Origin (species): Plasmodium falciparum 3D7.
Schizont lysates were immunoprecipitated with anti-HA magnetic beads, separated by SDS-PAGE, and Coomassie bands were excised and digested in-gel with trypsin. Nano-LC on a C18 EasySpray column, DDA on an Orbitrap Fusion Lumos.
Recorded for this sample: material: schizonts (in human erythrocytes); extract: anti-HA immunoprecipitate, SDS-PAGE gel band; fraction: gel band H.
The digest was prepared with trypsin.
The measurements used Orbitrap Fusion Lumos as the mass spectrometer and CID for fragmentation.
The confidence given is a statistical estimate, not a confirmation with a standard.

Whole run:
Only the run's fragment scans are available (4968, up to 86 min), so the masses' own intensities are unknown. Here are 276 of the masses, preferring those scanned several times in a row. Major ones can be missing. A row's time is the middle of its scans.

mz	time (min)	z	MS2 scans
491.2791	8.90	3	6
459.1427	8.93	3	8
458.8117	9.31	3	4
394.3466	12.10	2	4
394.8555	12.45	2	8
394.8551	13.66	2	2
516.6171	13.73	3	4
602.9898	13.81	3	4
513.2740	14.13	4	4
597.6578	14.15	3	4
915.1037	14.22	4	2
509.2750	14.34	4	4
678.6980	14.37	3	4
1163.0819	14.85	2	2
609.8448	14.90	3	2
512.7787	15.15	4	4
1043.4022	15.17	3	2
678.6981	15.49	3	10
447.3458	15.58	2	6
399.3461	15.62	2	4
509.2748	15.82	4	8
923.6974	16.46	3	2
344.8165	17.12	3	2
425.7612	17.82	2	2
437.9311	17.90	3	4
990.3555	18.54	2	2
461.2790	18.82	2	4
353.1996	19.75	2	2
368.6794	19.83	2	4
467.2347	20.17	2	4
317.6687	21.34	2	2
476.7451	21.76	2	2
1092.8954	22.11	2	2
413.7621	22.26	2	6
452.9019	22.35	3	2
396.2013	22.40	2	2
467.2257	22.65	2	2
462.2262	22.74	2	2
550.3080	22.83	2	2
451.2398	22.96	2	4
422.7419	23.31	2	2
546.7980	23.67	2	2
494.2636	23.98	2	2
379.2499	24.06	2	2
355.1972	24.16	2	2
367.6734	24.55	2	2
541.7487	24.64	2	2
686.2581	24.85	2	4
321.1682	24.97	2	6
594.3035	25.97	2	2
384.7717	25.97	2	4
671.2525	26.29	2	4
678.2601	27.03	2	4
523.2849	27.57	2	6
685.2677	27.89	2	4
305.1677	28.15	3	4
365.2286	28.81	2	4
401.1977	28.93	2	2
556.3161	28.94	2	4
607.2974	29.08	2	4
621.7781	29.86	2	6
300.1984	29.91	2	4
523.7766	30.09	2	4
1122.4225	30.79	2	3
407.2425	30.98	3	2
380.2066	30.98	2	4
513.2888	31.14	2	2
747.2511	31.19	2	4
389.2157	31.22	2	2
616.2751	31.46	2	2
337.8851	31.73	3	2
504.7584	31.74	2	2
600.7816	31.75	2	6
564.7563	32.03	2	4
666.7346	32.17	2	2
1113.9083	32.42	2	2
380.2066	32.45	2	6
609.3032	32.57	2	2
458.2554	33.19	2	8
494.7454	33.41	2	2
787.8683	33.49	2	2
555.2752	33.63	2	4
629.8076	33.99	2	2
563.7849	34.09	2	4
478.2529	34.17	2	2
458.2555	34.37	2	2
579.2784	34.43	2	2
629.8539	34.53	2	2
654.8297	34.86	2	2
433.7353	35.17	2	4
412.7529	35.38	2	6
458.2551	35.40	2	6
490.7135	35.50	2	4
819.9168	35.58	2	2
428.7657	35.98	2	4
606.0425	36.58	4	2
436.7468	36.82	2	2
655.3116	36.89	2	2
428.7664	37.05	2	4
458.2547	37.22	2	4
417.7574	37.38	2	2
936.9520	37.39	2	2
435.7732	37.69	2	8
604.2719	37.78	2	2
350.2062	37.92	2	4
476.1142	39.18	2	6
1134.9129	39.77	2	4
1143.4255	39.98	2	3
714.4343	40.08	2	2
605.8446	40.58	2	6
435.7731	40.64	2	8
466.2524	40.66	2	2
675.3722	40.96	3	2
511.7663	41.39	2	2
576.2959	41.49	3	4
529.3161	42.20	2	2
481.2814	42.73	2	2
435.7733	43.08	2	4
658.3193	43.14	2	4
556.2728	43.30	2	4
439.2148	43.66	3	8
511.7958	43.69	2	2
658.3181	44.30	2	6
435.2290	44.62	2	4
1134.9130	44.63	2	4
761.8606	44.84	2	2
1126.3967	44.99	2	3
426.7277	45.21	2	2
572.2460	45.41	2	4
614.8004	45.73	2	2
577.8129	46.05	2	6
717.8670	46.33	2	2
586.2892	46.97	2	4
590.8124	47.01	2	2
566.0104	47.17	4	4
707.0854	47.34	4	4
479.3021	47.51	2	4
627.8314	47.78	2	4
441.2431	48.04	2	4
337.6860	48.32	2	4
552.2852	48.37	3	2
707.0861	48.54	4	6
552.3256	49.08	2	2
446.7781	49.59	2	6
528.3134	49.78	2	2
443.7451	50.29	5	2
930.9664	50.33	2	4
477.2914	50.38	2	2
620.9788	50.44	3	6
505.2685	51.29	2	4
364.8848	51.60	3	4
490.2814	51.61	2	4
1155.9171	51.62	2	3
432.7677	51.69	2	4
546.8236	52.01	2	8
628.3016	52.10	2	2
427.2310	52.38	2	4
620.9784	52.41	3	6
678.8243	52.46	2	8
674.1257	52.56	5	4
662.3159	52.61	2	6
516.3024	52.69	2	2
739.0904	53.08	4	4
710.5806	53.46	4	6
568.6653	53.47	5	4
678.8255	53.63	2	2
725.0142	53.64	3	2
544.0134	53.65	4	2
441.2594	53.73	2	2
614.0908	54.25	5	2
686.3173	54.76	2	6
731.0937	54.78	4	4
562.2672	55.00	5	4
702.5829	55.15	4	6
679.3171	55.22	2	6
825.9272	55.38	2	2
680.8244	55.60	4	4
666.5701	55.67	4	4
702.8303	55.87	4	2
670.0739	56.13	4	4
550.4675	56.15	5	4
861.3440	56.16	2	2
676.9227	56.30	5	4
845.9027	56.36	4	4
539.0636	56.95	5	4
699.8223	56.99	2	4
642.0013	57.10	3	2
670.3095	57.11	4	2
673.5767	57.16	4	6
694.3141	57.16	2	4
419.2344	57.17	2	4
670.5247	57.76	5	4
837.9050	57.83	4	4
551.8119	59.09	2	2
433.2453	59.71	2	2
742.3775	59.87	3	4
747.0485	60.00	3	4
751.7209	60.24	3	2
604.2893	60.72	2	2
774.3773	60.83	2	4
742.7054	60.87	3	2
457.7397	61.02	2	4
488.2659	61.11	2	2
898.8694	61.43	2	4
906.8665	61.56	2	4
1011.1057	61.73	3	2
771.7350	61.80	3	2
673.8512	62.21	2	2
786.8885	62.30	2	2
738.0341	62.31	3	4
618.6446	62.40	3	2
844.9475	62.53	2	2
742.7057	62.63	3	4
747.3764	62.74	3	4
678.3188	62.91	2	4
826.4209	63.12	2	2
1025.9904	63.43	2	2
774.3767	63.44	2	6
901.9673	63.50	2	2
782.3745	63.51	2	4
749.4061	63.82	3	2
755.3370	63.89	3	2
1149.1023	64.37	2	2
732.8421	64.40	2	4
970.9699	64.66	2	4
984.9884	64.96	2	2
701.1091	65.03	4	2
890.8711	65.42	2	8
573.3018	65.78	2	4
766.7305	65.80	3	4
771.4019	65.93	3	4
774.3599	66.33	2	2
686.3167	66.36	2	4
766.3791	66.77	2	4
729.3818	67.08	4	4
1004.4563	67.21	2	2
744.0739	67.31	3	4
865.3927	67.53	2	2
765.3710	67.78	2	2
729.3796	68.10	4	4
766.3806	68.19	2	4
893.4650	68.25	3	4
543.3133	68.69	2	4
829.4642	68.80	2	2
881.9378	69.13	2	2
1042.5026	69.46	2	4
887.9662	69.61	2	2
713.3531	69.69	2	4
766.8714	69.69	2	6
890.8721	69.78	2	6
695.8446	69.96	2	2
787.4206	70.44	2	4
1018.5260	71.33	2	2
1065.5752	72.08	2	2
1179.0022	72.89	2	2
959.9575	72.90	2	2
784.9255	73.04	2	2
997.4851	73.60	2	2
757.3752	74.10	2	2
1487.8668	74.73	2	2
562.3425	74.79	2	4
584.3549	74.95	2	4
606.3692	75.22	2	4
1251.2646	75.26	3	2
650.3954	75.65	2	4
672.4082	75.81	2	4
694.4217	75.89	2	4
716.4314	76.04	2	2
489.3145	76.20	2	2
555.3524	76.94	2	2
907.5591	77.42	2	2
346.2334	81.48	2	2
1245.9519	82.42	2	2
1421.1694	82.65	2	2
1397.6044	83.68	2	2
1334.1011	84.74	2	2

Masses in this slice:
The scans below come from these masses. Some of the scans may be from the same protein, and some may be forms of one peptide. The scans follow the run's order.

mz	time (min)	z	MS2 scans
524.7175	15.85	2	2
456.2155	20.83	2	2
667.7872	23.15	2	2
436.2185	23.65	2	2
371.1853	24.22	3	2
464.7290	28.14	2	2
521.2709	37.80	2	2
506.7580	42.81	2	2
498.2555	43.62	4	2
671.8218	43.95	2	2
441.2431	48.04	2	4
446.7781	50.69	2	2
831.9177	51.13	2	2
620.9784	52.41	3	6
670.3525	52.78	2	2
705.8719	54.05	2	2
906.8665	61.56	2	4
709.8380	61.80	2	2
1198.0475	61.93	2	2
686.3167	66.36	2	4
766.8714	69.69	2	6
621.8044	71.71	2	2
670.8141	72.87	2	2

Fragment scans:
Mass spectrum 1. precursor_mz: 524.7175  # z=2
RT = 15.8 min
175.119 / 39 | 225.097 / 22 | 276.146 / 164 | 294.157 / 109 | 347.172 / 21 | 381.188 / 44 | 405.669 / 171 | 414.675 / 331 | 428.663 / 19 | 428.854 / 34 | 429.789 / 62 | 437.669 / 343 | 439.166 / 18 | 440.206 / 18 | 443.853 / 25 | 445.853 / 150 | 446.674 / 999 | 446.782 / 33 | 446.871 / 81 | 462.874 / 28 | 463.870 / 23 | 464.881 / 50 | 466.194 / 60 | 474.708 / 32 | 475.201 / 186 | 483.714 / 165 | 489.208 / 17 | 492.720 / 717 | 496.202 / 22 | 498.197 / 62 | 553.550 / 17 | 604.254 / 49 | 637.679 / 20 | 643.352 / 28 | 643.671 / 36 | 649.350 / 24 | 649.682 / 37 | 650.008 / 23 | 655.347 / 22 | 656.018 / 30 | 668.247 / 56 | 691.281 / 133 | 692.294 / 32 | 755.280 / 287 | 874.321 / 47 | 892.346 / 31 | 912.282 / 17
Assignment: GVHSM[Oxidation]C[Propionamide]GDR
Match confidence: 90%
Lower-ranked matches: none close
From: Serine-repeat antigen protein 6 (SERA6, Q9TY96)
Peaks accounted for: y1 at 175.119, y3 at 347.172, y5 at 668.247, y6 at 755.280, y7 at 892.346, y7^2 at 446.674, y8^2 at 496.202, b3 at 294.157, b4 at 381.188, b8 at 874.321, b8^2 at 437.669, y5-64 at 604.254, y6-64 at 691.281, y7-64^2 at 414.675, b3-18 at 276.146, b8-18^2 at 428.663, p-64^2 at 492.720, int HS at 225.097

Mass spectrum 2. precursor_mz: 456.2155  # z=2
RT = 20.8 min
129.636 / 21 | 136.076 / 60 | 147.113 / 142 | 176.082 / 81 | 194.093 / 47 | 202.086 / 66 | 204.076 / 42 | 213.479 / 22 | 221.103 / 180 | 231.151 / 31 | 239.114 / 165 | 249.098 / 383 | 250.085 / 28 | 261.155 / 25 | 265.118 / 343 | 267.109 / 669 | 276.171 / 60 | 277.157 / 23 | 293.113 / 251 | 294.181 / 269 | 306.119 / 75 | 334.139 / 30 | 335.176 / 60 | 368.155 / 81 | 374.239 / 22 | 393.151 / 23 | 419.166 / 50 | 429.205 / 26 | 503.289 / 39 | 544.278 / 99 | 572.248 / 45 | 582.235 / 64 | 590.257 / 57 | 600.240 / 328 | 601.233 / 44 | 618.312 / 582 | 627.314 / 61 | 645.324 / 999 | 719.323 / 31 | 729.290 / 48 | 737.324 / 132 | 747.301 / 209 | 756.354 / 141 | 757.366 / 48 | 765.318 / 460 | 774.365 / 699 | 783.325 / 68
Assignment: HETSYFK
Match confidence: 98%
Lower-ranked matches: none close
From: Serine-repeat antigen protein 6 (SERA6, Q9TY96)
Peaks accounted for: y1 at 147.113, y2 at 294.181, y4 at 544.278, y5 at 645.324, y6 at 774.365, b2 at 267.109, b3 at 368.155, b6 at 765.318, y2-18 at 276.171, y2-17 at 277.157, y5-18 at 627.314, y6-18 at 756.354, b2-18 at 249.098, b5-18 at 600.240, a2 at 239.114, a6 at 737.324, imm. Y at 136.076

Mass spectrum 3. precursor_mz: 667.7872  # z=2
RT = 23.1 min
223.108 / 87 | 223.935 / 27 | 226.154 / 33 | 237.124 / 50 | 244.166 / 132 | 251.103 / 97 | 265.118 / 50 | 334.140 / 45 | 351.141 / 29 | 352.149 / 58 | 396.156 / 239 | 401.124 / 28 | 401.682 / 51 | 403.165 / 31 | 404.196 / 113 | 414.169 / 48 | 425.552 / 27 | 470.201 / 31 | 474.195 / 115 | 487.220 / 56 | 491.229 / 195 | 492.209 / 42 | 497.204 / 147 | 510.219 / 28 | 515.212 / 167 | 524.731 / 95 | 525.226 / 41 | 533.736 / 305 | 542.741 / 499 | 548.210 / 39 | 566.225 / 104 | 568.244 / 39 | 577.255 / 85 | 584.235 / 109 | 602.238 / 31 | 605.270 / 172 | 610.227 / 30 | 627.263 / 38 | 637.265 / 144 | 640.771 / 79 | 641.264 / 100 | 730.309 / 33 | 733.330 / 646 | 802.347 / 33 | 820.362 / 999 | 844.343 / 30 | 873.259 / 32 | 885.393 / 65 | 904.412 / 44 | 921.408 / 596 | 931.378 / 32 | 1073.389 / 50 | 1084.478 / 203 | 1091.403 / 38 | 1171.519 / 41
Assignment: YSYTSAGNSC[Carbamidomethyl]PK
Match confidence: 98%
Lower-ranked matches: none close
From: Serine-repeat antigen protein 6 (SERA6, Q9TY96)
Peaks accounted for: y2 at 244.166, y3 at 404.196, y4 at 491.229, y5 at 605.270, y7 at 733.330, y8 at 820.362, y9 at 921.408, y10 at 1084.478, y10^2 at 542.741, y11 at 1171.519, b2 at 251.103, b3 at 414.169, b4 at 515.212, b5 at 602.238, b7 at 730.309, b8 at 844.343, b9 at 931.378, b10 at 1091.403, y2-18 at 226.154, y4-17 at 474.195, y8-18 at 802.347, y8-18^2 at 401.682, y10-18^2 at 533.736, y11-18^2 at 577.255, b3-18 at 396.156, b4-18 at 497.204, b5-18 at 584.235, b10-18 at 1073.389, a2 at 223.108, a4 at 487.220, int YT-28 at 237.124, int YT at 265.118, int SYT-18 at 334.140, int SYT at 352.149

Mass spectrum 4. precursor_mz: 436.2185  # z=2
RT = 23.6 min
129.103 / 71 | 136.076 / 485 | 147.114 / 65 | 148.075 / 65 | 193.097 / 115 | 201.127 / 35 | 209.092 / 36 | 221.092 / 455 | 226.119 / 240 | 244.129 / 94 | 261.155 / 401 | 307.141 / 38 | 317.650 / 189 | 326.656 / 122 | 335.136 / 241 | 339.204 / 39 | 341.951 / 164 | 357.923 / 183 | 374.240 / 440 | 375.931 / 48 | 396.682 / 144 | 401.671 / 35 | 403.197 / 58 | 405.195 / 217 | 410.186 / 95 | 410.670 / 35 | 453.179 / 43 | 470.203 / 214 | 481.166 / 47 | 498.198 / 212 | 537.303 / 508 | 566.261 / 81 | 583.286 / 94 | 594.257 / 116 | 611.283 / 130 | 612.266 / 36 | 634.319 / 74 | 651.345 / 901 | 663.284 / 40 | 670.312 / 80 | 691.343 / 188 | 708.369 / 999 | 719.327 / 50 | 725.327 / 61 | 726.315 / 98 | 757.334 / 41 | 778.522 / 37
Assignment: YGNYINK
Match confidence: 99%
Lower-ranked matches: none close
From: Serine-repeat antigen protein 6 (SERA6, Q9TY96)
Peaks accounted for: y1 at 147.114, y2 at 261.155, y3 at 374.240, y4 at 537.303, y5 at 651.345, y6 at 708.369, b2 at 221.092, b3 at 335.136, b4 at 498.198, b5 at 611.283, b6 at 725.327, y1-18 at 129.103, y2-17 at 244.129, y5-17 at 634.319, y6-17 at 691.343, b5-17 at 594.257, a2 at 193.097, a3 at 307.141, a4 at 470.203, a5 at 583.286, imm. Y at 136.076

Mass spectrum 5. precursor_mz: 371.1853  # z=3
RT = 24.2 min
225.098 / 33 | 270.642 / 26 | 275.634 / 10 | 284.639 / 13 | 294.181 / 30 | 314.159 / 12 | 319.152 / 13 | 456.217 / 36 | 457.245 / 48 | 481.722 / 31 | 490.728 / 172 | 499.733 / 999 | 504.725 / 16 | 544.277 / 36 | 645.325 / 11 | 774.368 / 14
Compared with scan 2, the neutral mass is about 200.12 Da heavier. Recurring here: that scan's y2, y4, y5 and y6.
Assignment: ISHETSYFK
Match confidence: 99%
Lower-ranked matches: none close
From: Serine-repeat antigen protein 6 (SERA6, Q9TY96)
Peaks accounted for: y2 at 294.181, y3 at 457.245, y4 at 544.277, y5 at 645.325, y6 at 774.368, y7^2 at 456.217, y8^2 at 499.733, b5^2 at 284.639, y5-18^2 at 314.159, y8-18^2 at 490.728, b5-18^2 at 275.634, b6-18^2 at 319.152, int SH at 225.098

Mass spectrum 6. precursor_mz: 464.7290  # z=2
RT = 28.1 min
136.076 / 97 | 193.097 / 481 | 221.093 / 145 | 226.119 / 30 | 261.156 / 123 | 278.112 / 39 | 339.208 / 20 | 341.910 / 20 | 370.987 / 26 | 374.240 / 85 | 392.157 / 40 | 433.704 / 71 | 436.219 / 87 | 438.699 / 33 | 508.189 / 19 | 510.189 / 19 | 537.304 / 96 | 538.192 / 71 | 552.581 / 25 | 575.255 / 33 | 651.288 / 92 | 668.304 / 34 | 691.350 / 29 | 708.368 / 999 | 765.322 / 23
Compared with scan 4, the neutral mass is about 57.02 Da heavier. Recurring here: that scan's y2, y3, y4 and y6. Shifted by that mass: scan 4's b2 to 278.112 (b3 here), b3 to 392.157 (b4 here), b5 to 668.304 (b6 here).
Assignment: GYGNYINK
Match confidence: 99%
Lower-ranked matches: none close
From: Serine-repeat antigen protein 6 (SERA6, Q9TY96)
Peaks accounted for: y2 at 261.156, y3 at 374.240, y4 at 537.304, y6 at 708.368, y7^2 at 436.219, b2 at 221.093, b3 at 278.112, b4 at 392.157, b6 at 668.304, b5-17 at 538.192, b7-17 at 765.322, a2 at 193.097, imm. Y at 136.076

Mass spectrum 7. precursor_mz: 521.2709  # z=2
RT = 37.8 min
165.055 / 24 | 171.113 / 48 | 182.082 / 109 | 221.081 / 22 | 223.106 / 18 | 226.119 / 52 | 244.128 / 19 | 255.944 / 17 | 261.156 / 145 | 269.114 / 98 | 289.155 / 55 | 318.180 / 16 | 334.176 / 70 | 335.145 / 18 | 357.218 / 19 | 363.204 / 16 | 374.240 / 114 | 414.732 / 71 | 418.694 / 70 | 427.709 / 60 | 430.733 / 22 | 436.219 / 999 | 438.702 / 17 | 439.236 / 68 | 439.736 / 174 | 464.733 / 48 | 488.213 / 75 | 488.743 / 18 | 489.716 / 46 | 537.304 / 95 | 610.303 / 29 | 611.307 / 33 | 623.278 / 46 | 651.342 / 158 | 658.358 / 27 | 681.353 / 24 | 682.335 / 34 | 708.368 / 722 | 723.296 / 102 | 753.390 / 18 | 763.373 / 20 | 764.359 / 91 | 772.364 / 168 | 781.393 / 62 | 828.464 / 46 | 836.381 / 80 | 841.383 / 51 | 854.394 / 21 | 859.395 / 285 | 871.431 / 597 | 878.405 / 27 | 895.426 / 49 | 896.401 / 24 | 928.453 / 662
Against scan 6, this peptide measures about 113.08 Da heavier. Recurring here: scan 6's y2, y3, y4, y6 and y7^2. Shifted by that mass: that scan's b2 to 334.176 (b3 here), b6 to 781.393 (b7 here).
Assignment: IGYGNYINK
Match confidence: 99%
Lower-ranked matches: none close
From: Serine-repeat antigen protein 6 (SERA6, Q9TY96)
Peaks accounted for: y2 at 261.156, y3 at 374.240, y4 at 537.304, y5 at 651.342, y6 at 708.368, y7 at 871.431, y7^2 at 436.219, y8 at 928.453, y8^2 at 464.733, b2 at 171.113, b3 at 334.176, b7 at 781.393, b8 at 895.426, y2-17 at 244.128, y3-17 at 357.218, y7-17^2 at 427.709, b5-17 at 488.213, b7-18 at 763.373, b7-17 at 764.359, b8-17 at 878.405, a7 at 753.390

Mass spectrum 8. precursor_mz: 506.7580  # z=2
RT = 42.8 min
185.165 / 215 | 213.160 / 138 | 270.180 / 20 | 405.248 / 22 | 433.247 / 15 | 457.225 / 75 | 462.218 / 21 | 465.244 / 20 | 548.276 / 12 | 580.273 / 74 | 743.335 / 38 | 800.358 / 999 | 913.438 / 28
Assignment: VIGYDFNGK
Match confidence: 99%
Lower-ranked matches: none close
From: Serine-repeat antigen protein 6 (SERA6, Q9TY96)
Peaks accounted for: y4 at 465.244, y5 at 580.273, y6 at 743.335, y7 at 800.358, y8 at 913.438, y8^2 at 457.225, b2 at 213.160, b3 at 270.180, b4 at 433.247, b5 at 548.276, a2 at 185.165, a4 at 405.248

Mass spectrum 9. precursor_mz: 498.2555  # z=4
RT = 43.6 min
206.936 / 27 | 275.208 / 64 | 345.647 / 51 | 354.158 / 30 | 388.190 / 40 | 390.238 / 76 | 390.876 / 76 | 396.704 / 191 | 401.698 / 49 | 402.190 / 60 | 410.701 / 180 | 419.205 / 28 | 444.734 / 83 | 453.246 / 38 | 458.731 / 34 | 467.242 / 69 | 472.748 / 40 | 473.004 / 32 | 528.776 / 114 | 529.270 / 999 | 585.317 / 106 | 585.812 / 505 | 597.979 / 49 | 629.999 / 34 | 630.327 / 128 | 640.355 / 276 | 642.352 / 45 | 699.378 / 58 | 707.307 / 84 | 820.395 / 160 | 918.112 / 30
Assignment: TPDHAANIIGYGNYIN[Deamidated]KK
Match confidence: 80%
Lower-ranked matches: TPDHAANIIGYGN[Deamidated]YINKK 10%
The site of the modification is ambiguous.
From: Serine-repeat antigen protein 6 (SERA6, Q9TY96)
Fragments explained for the leading candidate: y2 at 275.208, y3 at 390.238, y9^2 at 529.270, y10^2 at 585.812, y10^3 at 390.876, y11^2 at 642.352, y12^2 at 699.378, y16^3 at 597.979, y17^3 at 630.327, b7 at 707.307, b7^2 at 354.158, b8 at 820.395, b8^2 at 410.701, b9^2 at 467.242, b7-17^2 at 345.647, b8-18^2 at 401.698, b8-17^2 at 402.190, b9-17^2 at 458.731

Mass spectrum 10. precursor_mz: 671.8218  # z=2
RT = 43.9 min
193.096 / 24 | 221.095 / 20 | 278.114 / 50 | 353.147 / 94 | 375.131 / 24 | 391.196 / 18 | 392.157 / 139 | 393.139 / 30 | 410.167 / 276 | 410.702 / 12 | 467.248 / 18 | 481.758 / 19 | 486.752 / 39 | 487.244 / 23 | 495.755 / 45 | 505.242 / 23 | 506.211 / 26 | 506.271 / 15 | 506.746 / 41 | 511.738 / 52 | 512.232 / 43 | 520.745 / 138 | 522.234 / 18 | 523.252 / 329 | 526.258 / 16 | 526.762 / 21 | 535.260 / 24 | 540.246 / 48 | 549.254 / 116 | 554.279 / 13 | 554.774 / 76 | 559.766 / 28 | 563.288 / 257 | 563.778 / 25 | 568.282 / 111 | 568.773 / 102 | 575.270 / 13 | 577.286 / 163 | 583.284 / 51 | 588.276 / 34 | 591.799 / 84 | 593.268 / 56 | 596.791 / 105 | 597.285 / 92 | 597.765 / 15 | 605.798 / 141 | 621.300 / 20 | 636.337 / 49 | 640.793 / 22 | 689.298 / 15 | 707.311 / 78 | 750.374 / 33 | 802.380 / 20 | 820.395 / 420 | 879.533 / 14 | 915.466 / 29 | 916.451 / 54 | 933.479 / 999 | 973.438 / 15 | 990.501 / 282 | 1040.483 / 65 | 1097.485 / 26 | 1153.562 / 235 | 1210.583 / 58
Assignment: TPDHAANIIGYGN
Match confidence: 99%
Lower-ranked matches: none close
From: Serine-repeat antigen protein 6 (SERA6, Q9TY96)
Peaks accounted for: y3 at 353.147, y4 at 410.167, y5 at 523.252, y6 at 636.337, y7 at 750.374, y12^2 at 621.300, b5 at 522.234, b6 at 593.268, b7 at 707.311, b8 at 820.395, b8^2 at 410.702, b9 at 933.479, b9^2 at 467.248, b10 at 990.501, b10^2 at 495.755, b11 at 1153.562, b11^2 at 577.286, b12 at 1210.583, b12^2 at 605.798, y4-18 at 392.157, y4-17 at 393.139, y10-17^2 at 506.746, b7-18 at 689.298, b8-18 at 802.380, b9-18 at 915.466, b9-17 at 916.451, b10-18^2 at 486.752, b10-17^2 at 487.244, b11-18^2 at 568.282, b11-17^2 at 568.773, b12-18^2 at 596.791, b12-17^2 at 597.285, int GYG at 278.114, int IGYG at 391.196

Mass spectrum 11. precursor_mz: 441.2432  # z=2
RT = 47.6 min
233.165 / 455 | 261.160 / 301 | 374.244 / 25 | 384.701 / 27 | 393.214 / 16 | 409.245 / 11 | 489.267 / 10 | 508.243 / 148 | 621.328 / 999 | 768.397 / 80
Assignment: LFIDM[Oxidation]VK
Match confidence: 99%
Lower-ranked matches: none close
From: Serine-repeat antigen protein 6 (SERA6, Q9TY96)
Peaks accounted for: y3 at 393.214, y4 at 508.243, y5 at 621.328, y6 at 768.397, y6^2 at 384.701, b2 at 261.160, b3 at 374.244, b4 at 489.267, a2 at 233.165, p-64^2 at 409.245

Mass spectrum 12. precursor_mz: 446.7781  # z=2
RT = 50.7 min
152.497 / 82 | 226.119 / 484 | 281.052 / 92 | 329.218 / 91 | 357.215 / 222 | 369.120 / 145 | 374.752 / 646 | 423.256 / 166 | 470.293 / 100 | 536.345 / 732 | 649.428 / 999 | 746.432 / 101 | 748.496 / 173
Assignment: GSVIIYIK
Match confidence: 99%
Lower-ranked matches: none close
From: Serine-repeat antigen protein 6 (SERA6, Q9TY96)
Peaks accounted for: y3 at 423.256, y4 at 536.345, y5 at 649.428, y6 at 748.496, y6^2 at 374.752, b4 at 357.215, b5 at 470.293, b7 at 746.432, b3-18 at 226.119, a4 at 329.218

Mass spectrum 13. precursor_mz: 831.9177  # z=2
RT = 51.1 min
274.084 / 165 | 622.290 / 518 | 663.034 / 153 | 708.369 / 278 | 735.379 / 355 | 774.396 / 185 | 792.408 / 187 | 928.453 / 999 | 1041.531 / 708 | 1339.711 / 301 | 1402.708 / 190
Compared with scan 7, the neutral mass is about 621.29 Da heavier. Shared peaks include that scan's y6 and y8. Shifted by that mass: scan 7's b2 to 792.408 (b8 here).
Assignment: DHAANIIGYGNYINK
Match confidence: 90%
Lower-ranked matches: none close
From: Serine-repeat antigen protein 6 (SERA6, Q9TY96)
Peaks accounted for: y6 at 708.369, y8 at 928.453, y9 at 1041.531, y12 at 1339.711, y14^2 at 774.396, b6 at 622.290, b7 at 735.379, b8 at 792.408

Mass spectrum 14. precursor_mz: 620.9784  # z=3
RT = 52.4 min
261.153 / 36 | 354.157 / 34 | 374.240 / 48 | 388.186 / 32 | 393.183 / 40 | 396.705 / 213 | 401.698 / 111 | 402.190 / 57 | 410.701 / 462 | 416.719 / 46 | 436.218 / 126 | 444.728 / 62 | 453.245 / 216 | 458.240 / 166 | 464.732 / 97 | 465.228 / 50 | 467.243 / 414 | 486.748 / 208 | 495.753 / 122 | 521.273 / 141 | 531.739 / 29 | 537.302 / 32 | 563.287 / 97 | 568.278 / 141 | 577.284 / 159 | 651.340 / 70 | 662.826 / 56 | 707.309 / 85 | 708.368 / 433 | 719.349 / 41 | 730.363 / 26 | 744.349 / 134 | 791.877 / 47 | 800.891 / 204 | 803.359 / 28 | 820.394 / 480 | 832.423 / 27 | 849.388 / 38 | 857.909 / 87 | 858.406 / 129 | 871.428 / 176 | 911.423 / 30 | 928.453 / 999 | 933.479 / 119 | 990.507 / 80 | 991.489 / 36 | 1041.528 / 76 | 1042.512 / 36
Compared with scan 13, this peptide measures about 198.09 Da heavier. Shared peaks include scan 13's y6, y8 and y9. Shifted by that mass: scan 13's b6 to 820.394 (b8 here), b7 to 933.479 (b9 here), b8 to 990.507 (b10 here).
Assignment: TPDHAANIIGYGNYINK
Match confidence: 99%
Lower-ranked matches: none close
From: Serine-repeat antigen protein 6 (SERA6, Q9TY96)
Peaks accounted for: y2 at 261.153, y3 at 374.240, y4 at 537.302, y5 at 651.340, y6 at 708.368, y7 at 871.428, y7^2 at 436.218, y8 at 928.453, y8^2 at 464.732, y9 at 1041.528, y9^2 at 521.273, b7 at 707.309, b7^2 at 354.157, b8 at 820.394, b8^2 at 410.701, b9 at 933.479, b9^2 at 467.243, b10 at 990.507, b10^2 at 495.753, b11^2 at 577.284, b13^2 at 662.826, b14^2 at 744.349, b15^2 at 800.891, b16^2 at 857.909, y8-17 at 911.423, b8-17 at 803.359, b8-18^2 at 401.698, b8-17^2 at 402.190, b9-18^2 at 458.240, b10-18^2 at 486.748, b11-18^2 at 568.278, b15-18^2 at 791.877, b16^2+i at 858.406

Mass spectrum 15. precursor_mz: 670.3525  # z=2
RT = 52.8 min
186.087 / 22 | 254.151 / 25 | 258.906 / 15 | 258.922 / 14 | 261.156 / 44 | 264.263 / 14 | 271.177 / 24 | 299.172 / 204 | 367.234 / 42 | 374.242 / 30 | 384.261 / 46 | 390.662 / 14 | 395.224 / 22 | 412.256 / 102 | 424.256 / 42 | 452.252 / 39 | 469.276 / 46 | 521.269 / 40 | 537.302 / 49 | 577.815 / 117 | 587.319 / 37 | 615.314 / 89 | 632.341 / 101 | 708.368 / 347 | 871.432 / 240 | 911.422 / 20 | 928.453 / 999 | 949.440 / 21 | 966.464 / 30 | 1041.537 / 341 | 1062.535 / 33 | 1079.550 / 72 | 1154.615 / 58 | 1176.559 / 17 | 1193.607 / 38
Against scan 7, this peptide measures about 298.16 Da heavier. The peaks in common include scan 7's y2, y3, y4, y6, y7 and y8. Moved by the same mass: that scan's b2 to 469.276 (b5 here), b3 to 632.341 (b6 here), b7 to 1079.550 (b10 here).
Assignment: ANIIGYGNYINK
Match confidence: 99%
Lower-ranked matches: none close
From: Serine-repeat antigen protein 6 (SERA6, Q9TY96)
Peaks accounted for: y2 at 261.156, y3 at 374.242, y4 at 537.302, y6 at 708.368, y7 at 871.432, y8 at 928.453, y9 at 1041.537, y9^2 at 521.269, y10 at 1154.615, y10^2 at 577.815, b2 at 186.087, b3 at 299.172, b4 at 412.256, b5 at 469.276, b6 at 632.341, b9 at 966.464, b10 at 1079.550, y8-17 at 911.422, b5-17 at 452.252, b6-17 at 615.314, b9-17 at 949.440, b10-17 at 1062.535, b11-17 at 1176.559, a3 at 271.177, a4 at 384.261

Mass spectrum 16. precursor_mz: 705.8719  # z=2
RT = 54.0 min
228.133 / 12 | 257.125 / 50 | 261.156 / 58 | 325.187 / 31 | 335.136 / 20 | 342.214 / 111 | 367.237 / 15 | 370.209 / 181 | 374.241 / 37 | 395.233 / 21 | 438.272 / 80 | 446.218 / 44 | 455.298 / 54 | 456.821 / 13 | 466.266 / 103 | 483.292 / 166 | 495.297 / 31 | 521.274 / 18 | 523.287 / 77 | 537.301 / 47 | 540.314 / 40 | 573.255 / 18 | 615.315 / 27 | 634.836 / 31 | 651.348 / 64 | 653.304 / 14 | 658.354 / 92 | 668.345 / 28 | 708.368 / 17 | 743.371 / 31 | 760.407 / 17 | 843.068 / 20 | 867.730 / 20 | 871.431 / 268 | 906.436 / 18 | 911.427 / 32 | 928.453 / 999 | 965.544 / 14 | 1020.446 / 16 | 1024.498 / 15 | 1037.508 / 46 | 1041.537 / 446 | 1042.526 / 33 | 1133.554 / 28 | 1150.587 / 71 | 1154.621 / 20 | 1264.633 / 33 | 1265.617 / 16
Compared with scan 15, the neutral mass is about 71.04 Da heavier. The peaks in common include that scan's y3, y4, y6, y7, y8, y9, y9^2 and y10. Moved by the same mass: scan 15's b2 to 257.125 (b3 here), b3 to 370.209 (b4 here), b4 to 483.292 (b5 here), b5 to 540.314 (b6 here), b9 to 1037.508 (b10 here).
Assignment: AANIIGYGNYINK
Match confidence: 99%
Lower-ranked matches: none close
From: Serine-repeat antigen protein 6 (SERA6, Q9TY96)
Peaks accounted for: y2 at 261.156, y3 at 374.241, y4 at 537.301, y5 at 651.348, y6 at 708.368, y7 at 871.431, y8 at 928.453, y9 at 1041.537, y9^2 at 521.274, y10 at 1154.621, y11^2 at 634.836, b3 at 257.125, b4 at 370.209, b5 at 483.292, b6 at 540.314, b10 at 1037.508, b11 at 1150.587, b12 at 1264.633, y8-17 at 911.427, b5-17 at 466.266, b6-17 at 523.287, b8-17 at 743.371, b11-17 at 1133.554, a4 at 342.214, a5 at 455.298, int NI at 228.133, int YGN at 335.136

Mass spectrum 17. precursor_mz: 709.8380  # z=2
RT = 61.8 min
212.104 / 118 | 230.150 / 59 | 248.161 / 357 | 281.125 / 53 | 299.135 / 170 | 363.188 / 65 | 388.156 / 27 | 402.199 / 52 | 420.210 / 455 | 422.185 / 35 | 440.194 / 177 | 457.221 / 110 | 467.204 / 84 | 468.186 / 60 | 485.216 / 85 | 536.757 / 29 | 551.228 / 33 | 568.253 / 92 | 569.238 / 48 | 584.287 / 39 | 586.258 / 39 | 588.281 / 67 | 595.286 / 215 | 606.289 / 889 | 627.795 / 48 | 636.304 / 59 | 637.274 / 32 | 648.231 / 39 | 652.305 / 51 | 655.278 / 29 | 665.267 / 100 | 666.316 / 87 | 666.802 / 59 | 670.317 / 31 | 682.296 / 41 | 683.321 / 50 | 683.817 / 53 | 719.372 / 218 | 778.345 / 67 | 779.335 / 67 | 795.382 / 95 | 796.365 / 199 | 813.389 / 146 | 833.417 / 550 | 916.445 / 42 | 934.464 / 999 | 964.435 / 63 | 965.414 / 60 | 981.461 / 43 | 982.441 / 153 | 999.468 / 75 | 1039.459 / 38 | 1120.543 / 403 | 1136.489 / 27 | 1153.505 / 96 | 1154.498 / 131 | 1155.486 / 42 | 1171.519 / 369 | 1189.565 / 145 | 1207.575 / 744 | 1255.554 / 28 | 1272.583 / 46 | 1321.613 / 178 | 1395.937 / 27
Assignment: PNSWTNLWGDTK
Match confidence: 99%
Lower-ranked matches: none close
From: Serine-repeat antigen protein 6 (SERA6, Q9TY96)
Peaks accounted for: y2 at 248.161, y3 at 363.188, y4 at 420.210, y5 at 606.289, y6 at 719.372, y7 at 833.417, y8 at 934.464, y9 at 1120.543, y10 at 1207.575, y11 at 1321.613, b2 at 212.104, b3 at 299.135, b4 at 485.216, b5 at 586.258, b7 at 813.389, b8 at 999.468, b10 at 1171.519, y2-18 at 230.150, y4-18 at 402.199, y5-18 at 588.281, y8-18 at 916.445, y10-18 at 1189.565, y10-18^2 at 595.286, y11-18^2 at 652.305, b3-18 at 281.125, b4-18 at 467.204, b4-17 at 468.186, b5-18 at 568.253, b5-17 at 569.238, b6-18 at 682.296, b7-18 at 795.382, b7-17 at 796.365, b8-18 at 981.461, b8-17 at 982.441, b9-17 at 1039.459, b10-18 at 1153.505, b10-17 at 1154.498, a4 at 457.221

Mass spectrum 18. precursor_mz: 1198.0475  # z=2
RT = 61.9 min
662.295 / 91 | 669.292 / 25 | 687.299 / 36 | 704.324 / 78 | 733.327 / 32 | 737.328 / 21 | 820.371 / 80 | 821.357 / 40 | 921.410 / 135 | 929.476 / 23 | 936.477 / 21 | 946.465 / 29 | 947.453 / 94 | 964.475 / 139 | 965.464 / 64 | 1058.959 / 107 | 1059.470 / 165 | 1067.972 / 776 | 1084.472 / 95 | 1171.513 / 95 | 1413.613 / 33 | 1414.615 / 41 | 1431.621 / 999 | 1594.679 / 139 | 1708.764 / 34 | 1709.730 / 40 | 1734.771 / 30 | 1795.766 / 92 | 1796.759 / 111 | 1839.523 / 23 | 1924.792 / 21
Relative to scan 3, this peptide measures about 1060.52 Da heavier. Shared peaks include scan 3's y7, y8, y9, y10 and y11.
Assignment: FLPLESNYPYSYTSAGNSC[Carbamidomethyl]PK
Match confidence: 99%
Lower-ranked matches: none close
From: Serine-repeat antigen protein 6 (SERA6, Q9TY96)
Peaks accounted for: y6 at 662.295, y7 at 733.327, y8 at 820.371, y9 at 921.410, y10 at 1084.472, y11 at 1171.513, y13 at 1431.621, y14 at 1594.679, y16 at 1795.766, y17 at 1924.792, y19^2 at 1067.972, b8 at 964.475, y13-18 at 1413.613, y13-17 at 1414.615, y19-18^2 at 1058.959, y19-17^2 at 1059.470, b8-18 at 946.465, b8-17 at 947.453, a8 at 936.477, int PLESNY at 704.324, y16+i at 1796.759

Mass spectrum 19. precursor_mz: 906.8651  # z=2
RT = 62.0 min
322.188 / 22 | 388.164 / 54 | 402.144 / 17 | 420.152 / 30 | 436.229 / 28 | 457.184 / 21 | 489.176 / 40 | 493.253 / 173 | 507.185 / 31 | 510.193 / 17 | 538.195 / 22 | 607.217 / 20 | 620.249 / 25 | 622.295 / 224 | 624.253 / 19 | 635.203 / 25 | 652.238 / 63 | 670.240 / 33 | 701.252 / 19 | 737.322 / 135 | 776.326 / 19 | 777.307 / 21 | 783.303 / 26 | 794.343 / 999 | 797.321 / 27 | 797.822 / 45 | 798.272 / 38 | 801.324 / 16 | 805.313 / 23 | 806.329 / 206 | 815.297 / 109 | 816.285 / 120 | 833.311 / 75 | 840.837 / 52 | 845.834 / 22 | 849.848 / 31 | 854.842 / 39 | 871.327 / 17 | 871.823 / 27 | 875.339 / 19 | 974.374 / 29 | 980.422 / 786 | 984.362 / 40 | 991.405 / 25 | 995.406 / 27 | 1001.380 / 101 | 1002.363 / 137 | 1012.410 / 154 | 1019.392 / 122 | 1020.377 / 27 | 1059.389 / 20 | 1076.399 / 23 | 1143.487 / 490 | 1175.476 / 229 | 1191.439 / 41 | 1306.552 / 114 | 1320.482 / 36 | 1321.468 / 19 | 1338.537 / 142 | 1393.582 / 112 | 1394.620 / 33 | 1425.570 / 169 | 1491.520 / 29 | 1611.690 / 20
Assignment: NSW[Dioxidation]SYYWGDEGNFR
Match confidence: 90%
Lower-ranked matches: none close
From: Serine-repeat antigen protein 6 (SERA6, Q9TY96)
Peaks accounted for: y2 at 322.188, y3 at 436.229, y4 at 493.253, y5 at 622.295, y6 at 737.322, y7 at 794.343, y8 at 980.422, y9 at 1143.487, y10 at 1306.552, y11 at 1393.582, y12^2 at 806.329, y13^2 at 849.848, b3 at 420.152, b4 at 507.185, b6 at 833.311, b7 at 1019.392, b9 at 1191.439, b10 at 1320.482, y7-18 at 776.326, y12-18^2 at 797.321, y12-17^2 at 797.822, y13-18^2 at 840.837, b3-18 at 402.144, b4-18 at 489.176, b5-18 at 652.238, b6-18 at 815.297, b6-17 at 816.285, b7-18 at 1001.380, b7-17 at 1002.363, b8-17 at 1059.389, a6 at 805.313

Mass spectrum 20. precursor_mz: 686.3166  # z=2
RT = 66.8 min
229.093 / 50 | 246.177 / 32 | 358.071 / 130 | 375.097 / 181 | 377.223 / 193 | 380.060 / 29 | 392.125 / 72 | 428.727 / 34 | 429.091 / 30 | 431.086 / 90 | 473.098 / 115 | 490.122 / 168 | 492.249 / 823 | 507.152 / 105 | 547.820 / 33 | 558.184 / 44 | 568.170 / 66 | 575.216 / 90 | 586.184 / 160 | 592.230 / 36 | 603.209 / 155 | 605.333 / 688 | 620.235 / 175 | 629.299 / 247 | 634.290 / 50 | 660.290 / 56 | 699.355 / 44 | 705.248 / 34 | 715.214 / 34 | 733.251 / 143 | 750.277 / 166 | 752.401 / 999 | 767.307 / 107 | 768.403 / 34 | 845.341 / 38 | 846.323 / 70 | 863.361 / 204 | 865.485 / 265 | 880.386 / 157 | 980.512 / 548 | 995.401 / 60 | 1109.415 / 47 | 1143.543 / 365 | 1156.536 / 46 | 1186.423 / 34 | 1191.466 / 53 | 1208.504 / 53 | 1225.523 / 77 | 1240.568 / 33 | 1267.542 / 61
Assignment: NNM[Dioxidation]DLFIDMVK
Match confidence: 90%
Lower-ranked matches: none close
From: Serine-repeat antigen protein 6 (SERA6, Q9TY96)
Peaks accounted for: y3 at 377.223, y4 at 492.249, y5 at 605.333, y6 at 752.401, y7 at 865.485, y8 at 980.512, y9 at 1143.543, y10^2 at 629.299, b2 at 229.093, b3 at 392.125, b4 at 507.152, b5 at 620.235, b6 at 767.307, b7 at 880.386, b10 at 1225.523, y10-17 at 1240.568, b3-17 at 375.097, b4-17 at 490.122, b5-17 at 603.209, b6-17 at 750.277, b7-17 at 863.361, b10-17 at 1208.504

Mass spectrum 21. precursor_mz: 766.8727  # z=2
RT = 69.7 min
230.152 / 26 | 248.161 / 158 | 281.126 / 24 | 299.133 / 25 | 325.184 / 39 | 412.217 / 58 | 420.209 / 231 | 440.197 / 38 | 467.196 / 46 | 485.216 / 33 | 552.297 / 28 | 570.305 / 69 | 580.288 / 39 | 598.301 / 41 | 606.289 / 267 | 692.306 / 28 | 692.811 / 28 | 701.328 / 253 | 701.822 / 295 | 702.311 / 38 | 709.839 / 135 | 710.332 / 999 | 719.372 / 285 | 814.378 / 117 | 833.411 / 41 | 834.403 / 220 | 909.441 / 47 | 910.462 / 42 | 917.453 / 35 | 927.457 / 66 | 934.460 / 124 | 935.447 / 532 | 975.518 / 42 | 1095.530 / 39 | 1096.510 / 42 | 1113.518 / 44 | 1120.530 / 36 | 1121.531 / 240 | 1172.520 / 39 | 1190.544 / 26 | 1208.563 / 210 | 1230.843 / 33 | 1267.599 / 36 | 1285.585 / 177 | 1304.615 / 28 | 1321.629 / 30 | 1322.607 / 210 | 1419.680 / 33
Relative to scan 17, this peptide measures about 114.07 Da heavier. The peaks in common include that scan's y2, y4, y5 and y6. Moved by the same mass: scan 17's b7 to 927.457 (b8 here), b10 to 1285.585 (b11 here).
Assignment: LPNSWTN[Deamidated]LWGDTK
Match confidence: 98%
Lower-ranked matches: none close
From: Serine-repeat antigen protein 6 (SERA6, Q9TY96)
Peaks accounted for: y2 at 248.161, y4 at 420.209, y5 at 606.289, y6 at 719.372, y7 at 834.403, y8 at 935.447, y9 at 1121.531, y10 at 1208.563, y11 at 1322.607, y12^2 at 710.332, b3 at 325.184, b4 at 412.217, b5 at 598.301, b7 at 814.378, b8 at 927.457, b11 at 1285.585, y2-18 at 230.152, y8-18 at 917.453, y10-18 at 1190.544, y12-18^2 at 701.328, y12-17^2 at 701.822, b5-18 at 580.288, b8-18 at 909.441, b9-18 at 1095.530, b9-17 at 1096.510, a5 at 570.305, int PNS-18 at 281.126, int PNS at 299.133, int PNSW at 485.216

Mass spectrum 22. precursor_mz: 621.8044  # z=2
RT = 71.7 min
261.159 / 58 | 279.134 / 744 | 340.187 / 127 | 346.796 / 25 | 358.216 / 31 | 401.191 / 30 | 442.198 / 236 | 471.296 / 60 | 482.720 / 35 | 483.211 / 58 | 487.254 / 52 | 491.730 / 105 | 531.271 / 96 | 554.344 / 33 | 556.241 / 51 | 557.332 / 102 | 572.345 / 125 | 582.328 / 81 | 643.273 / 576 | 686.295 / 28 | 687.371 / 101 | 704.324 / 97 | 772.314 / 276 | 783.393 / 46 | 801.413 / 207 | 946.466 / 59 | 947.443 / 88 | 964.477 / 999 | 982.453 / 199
Relative to scan 18, the neutral mass is about 1152.49 Da lighter. Recurring here: that scan's b8. Moved by the same mass: that scan's y13 to 279.134 (y2 here), y14 to 442.198 (y3 here), y16 to 643.273 (y5 here), y17 to 772.314 (y6 here).
Assignment: FLPLESNYPY
Match confidence: 99%
Lower-ranked matches: none close
From: Serine-repeat antigen protein 6 (SERA6, Q9TY96)
Peaks accounted for: y2 at 279.134, y3 at 442.198, y4 at 556.241, y5 at 643.273, y6 at 772.314, y8 at 982.453, b2 at 261.159, b3 at 358.216, b4 at 471.296, b6 at 687.371, b7 at 801.413, b8 at 964.477, b5-18 at 582.328, b8-18 at 946.466, b8-17 at 947.443, int PLE at 340.187, int PLESNY at 704.324

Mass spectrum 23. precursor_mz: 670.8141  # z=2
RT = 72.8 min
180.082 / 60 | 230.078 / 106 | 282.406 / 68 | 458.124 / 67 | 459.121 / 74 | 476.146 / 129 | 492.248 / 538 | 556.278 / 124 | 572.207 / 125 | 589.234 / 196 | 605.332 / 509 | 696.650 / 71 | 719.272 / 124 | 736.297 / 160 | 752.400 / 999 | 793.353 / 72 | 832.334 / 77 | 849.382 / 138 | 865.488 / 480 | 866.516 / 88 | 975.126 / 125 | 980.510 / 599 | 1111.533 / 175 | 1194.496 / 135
Against scan 20, this peptide measures about 31.00 Da lighter. Recurring here: that scan's y4, y5, y6, y7 and y8. Shifted by that mass: scan 20's b4 to 476.146, b5 to 589.234, b6 to 736.297, b7 to 849.382.
Assignment: N[Deamidated]NMDLFIDMVK
Match confidence: 55%
Lower-ranked matches: NN[Deamidated]MDLFIDMVK 45%
The site of the modification is ambiguous.
From: Serine-repeat antigen protein 6 (SERA6, Q9TY96)
Fragments explained for the leading candidate: y4 at 492.248, y5 at 605.332, y6 at 752.400, y7 at 865.488, y8 at 980.510, y9^2 at 556.278, b2 at 230.078, b4 at 476.146, b5 at 589.234, b6 at 736.297, b7 at 849.382, b4-17 at 459.121, b5-17 at 572.207, b6-17 at 719.272

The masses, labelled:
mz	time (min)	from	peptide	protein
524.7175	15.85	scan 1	GVHSM[Oxidation]C[Propionamide]GDR	SERA6
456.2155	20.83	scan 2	HETSYFK	SERA6
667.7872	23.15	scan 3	YSYTSAGNSC[Carbamidomethyl]PK	SERA6
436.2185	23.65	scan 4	YGNYINK	SERA6
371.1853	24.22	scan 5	ISHETSYFK	SERA6
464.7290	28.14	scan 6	GYGNYINK	SERA6
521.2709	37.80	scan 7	IGYGNYINK	SERA6
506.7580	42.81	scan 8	VIGYDFNGK	SERA6
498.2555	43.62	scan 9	TPDHAANIIGYGNYIN[Deamidated]KK (site uncertain)	SERA6
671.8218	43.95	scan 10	TPDHAANIIGYGN	SERA6
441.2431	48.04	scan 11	LFIDM[Oxidation]VK	SERA6
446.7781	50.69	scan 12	GSVIIYIK	SERA6
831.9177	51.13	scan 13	DHAANIIGYGNYINK	SERA6
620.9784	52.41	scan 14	TPDHAANIIGYGNYINK	SERA6
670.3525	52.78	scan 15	ANIIGYGNYINK	SERA6
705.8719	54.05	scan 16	AANIIGYGNYINK	SERA6
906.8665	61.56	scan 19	NSW[Dioxidation]SYYWGDEGNFR	SERA6
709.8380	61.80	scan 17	PNSWTNLWGDTK	SERA6
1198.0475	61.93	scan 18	FLPLESNYPYSYTSAGNSC[Carbamidomethyl]PK	SERA6
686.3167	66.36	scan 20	NNM[Dioxidation]DLFIDMVK	SERA6
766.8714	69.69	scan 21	LPNSWTN[Deamidated]LWGDTK	SERA6
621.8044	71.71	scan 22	FLPLESNYPY	SERA6
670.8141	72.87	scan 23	N[Deamidated]NMDLFIDMVK (site uncertain)	SERA6

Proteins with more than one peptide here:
- Scans 1, 2, 3, 4, 5, 6, 7, 8, 9, 10, 11, 12, 13, 14, 15, 16, 17, 18, 19, 20, 21, 22 and 23: 22 peptides of Serine-repeat antigen protein 6 (SERA6, Q9TY96). These scans cover residues 702-735, 752-771, 778-785, 789-824 and 835-848 of its 1031 residues.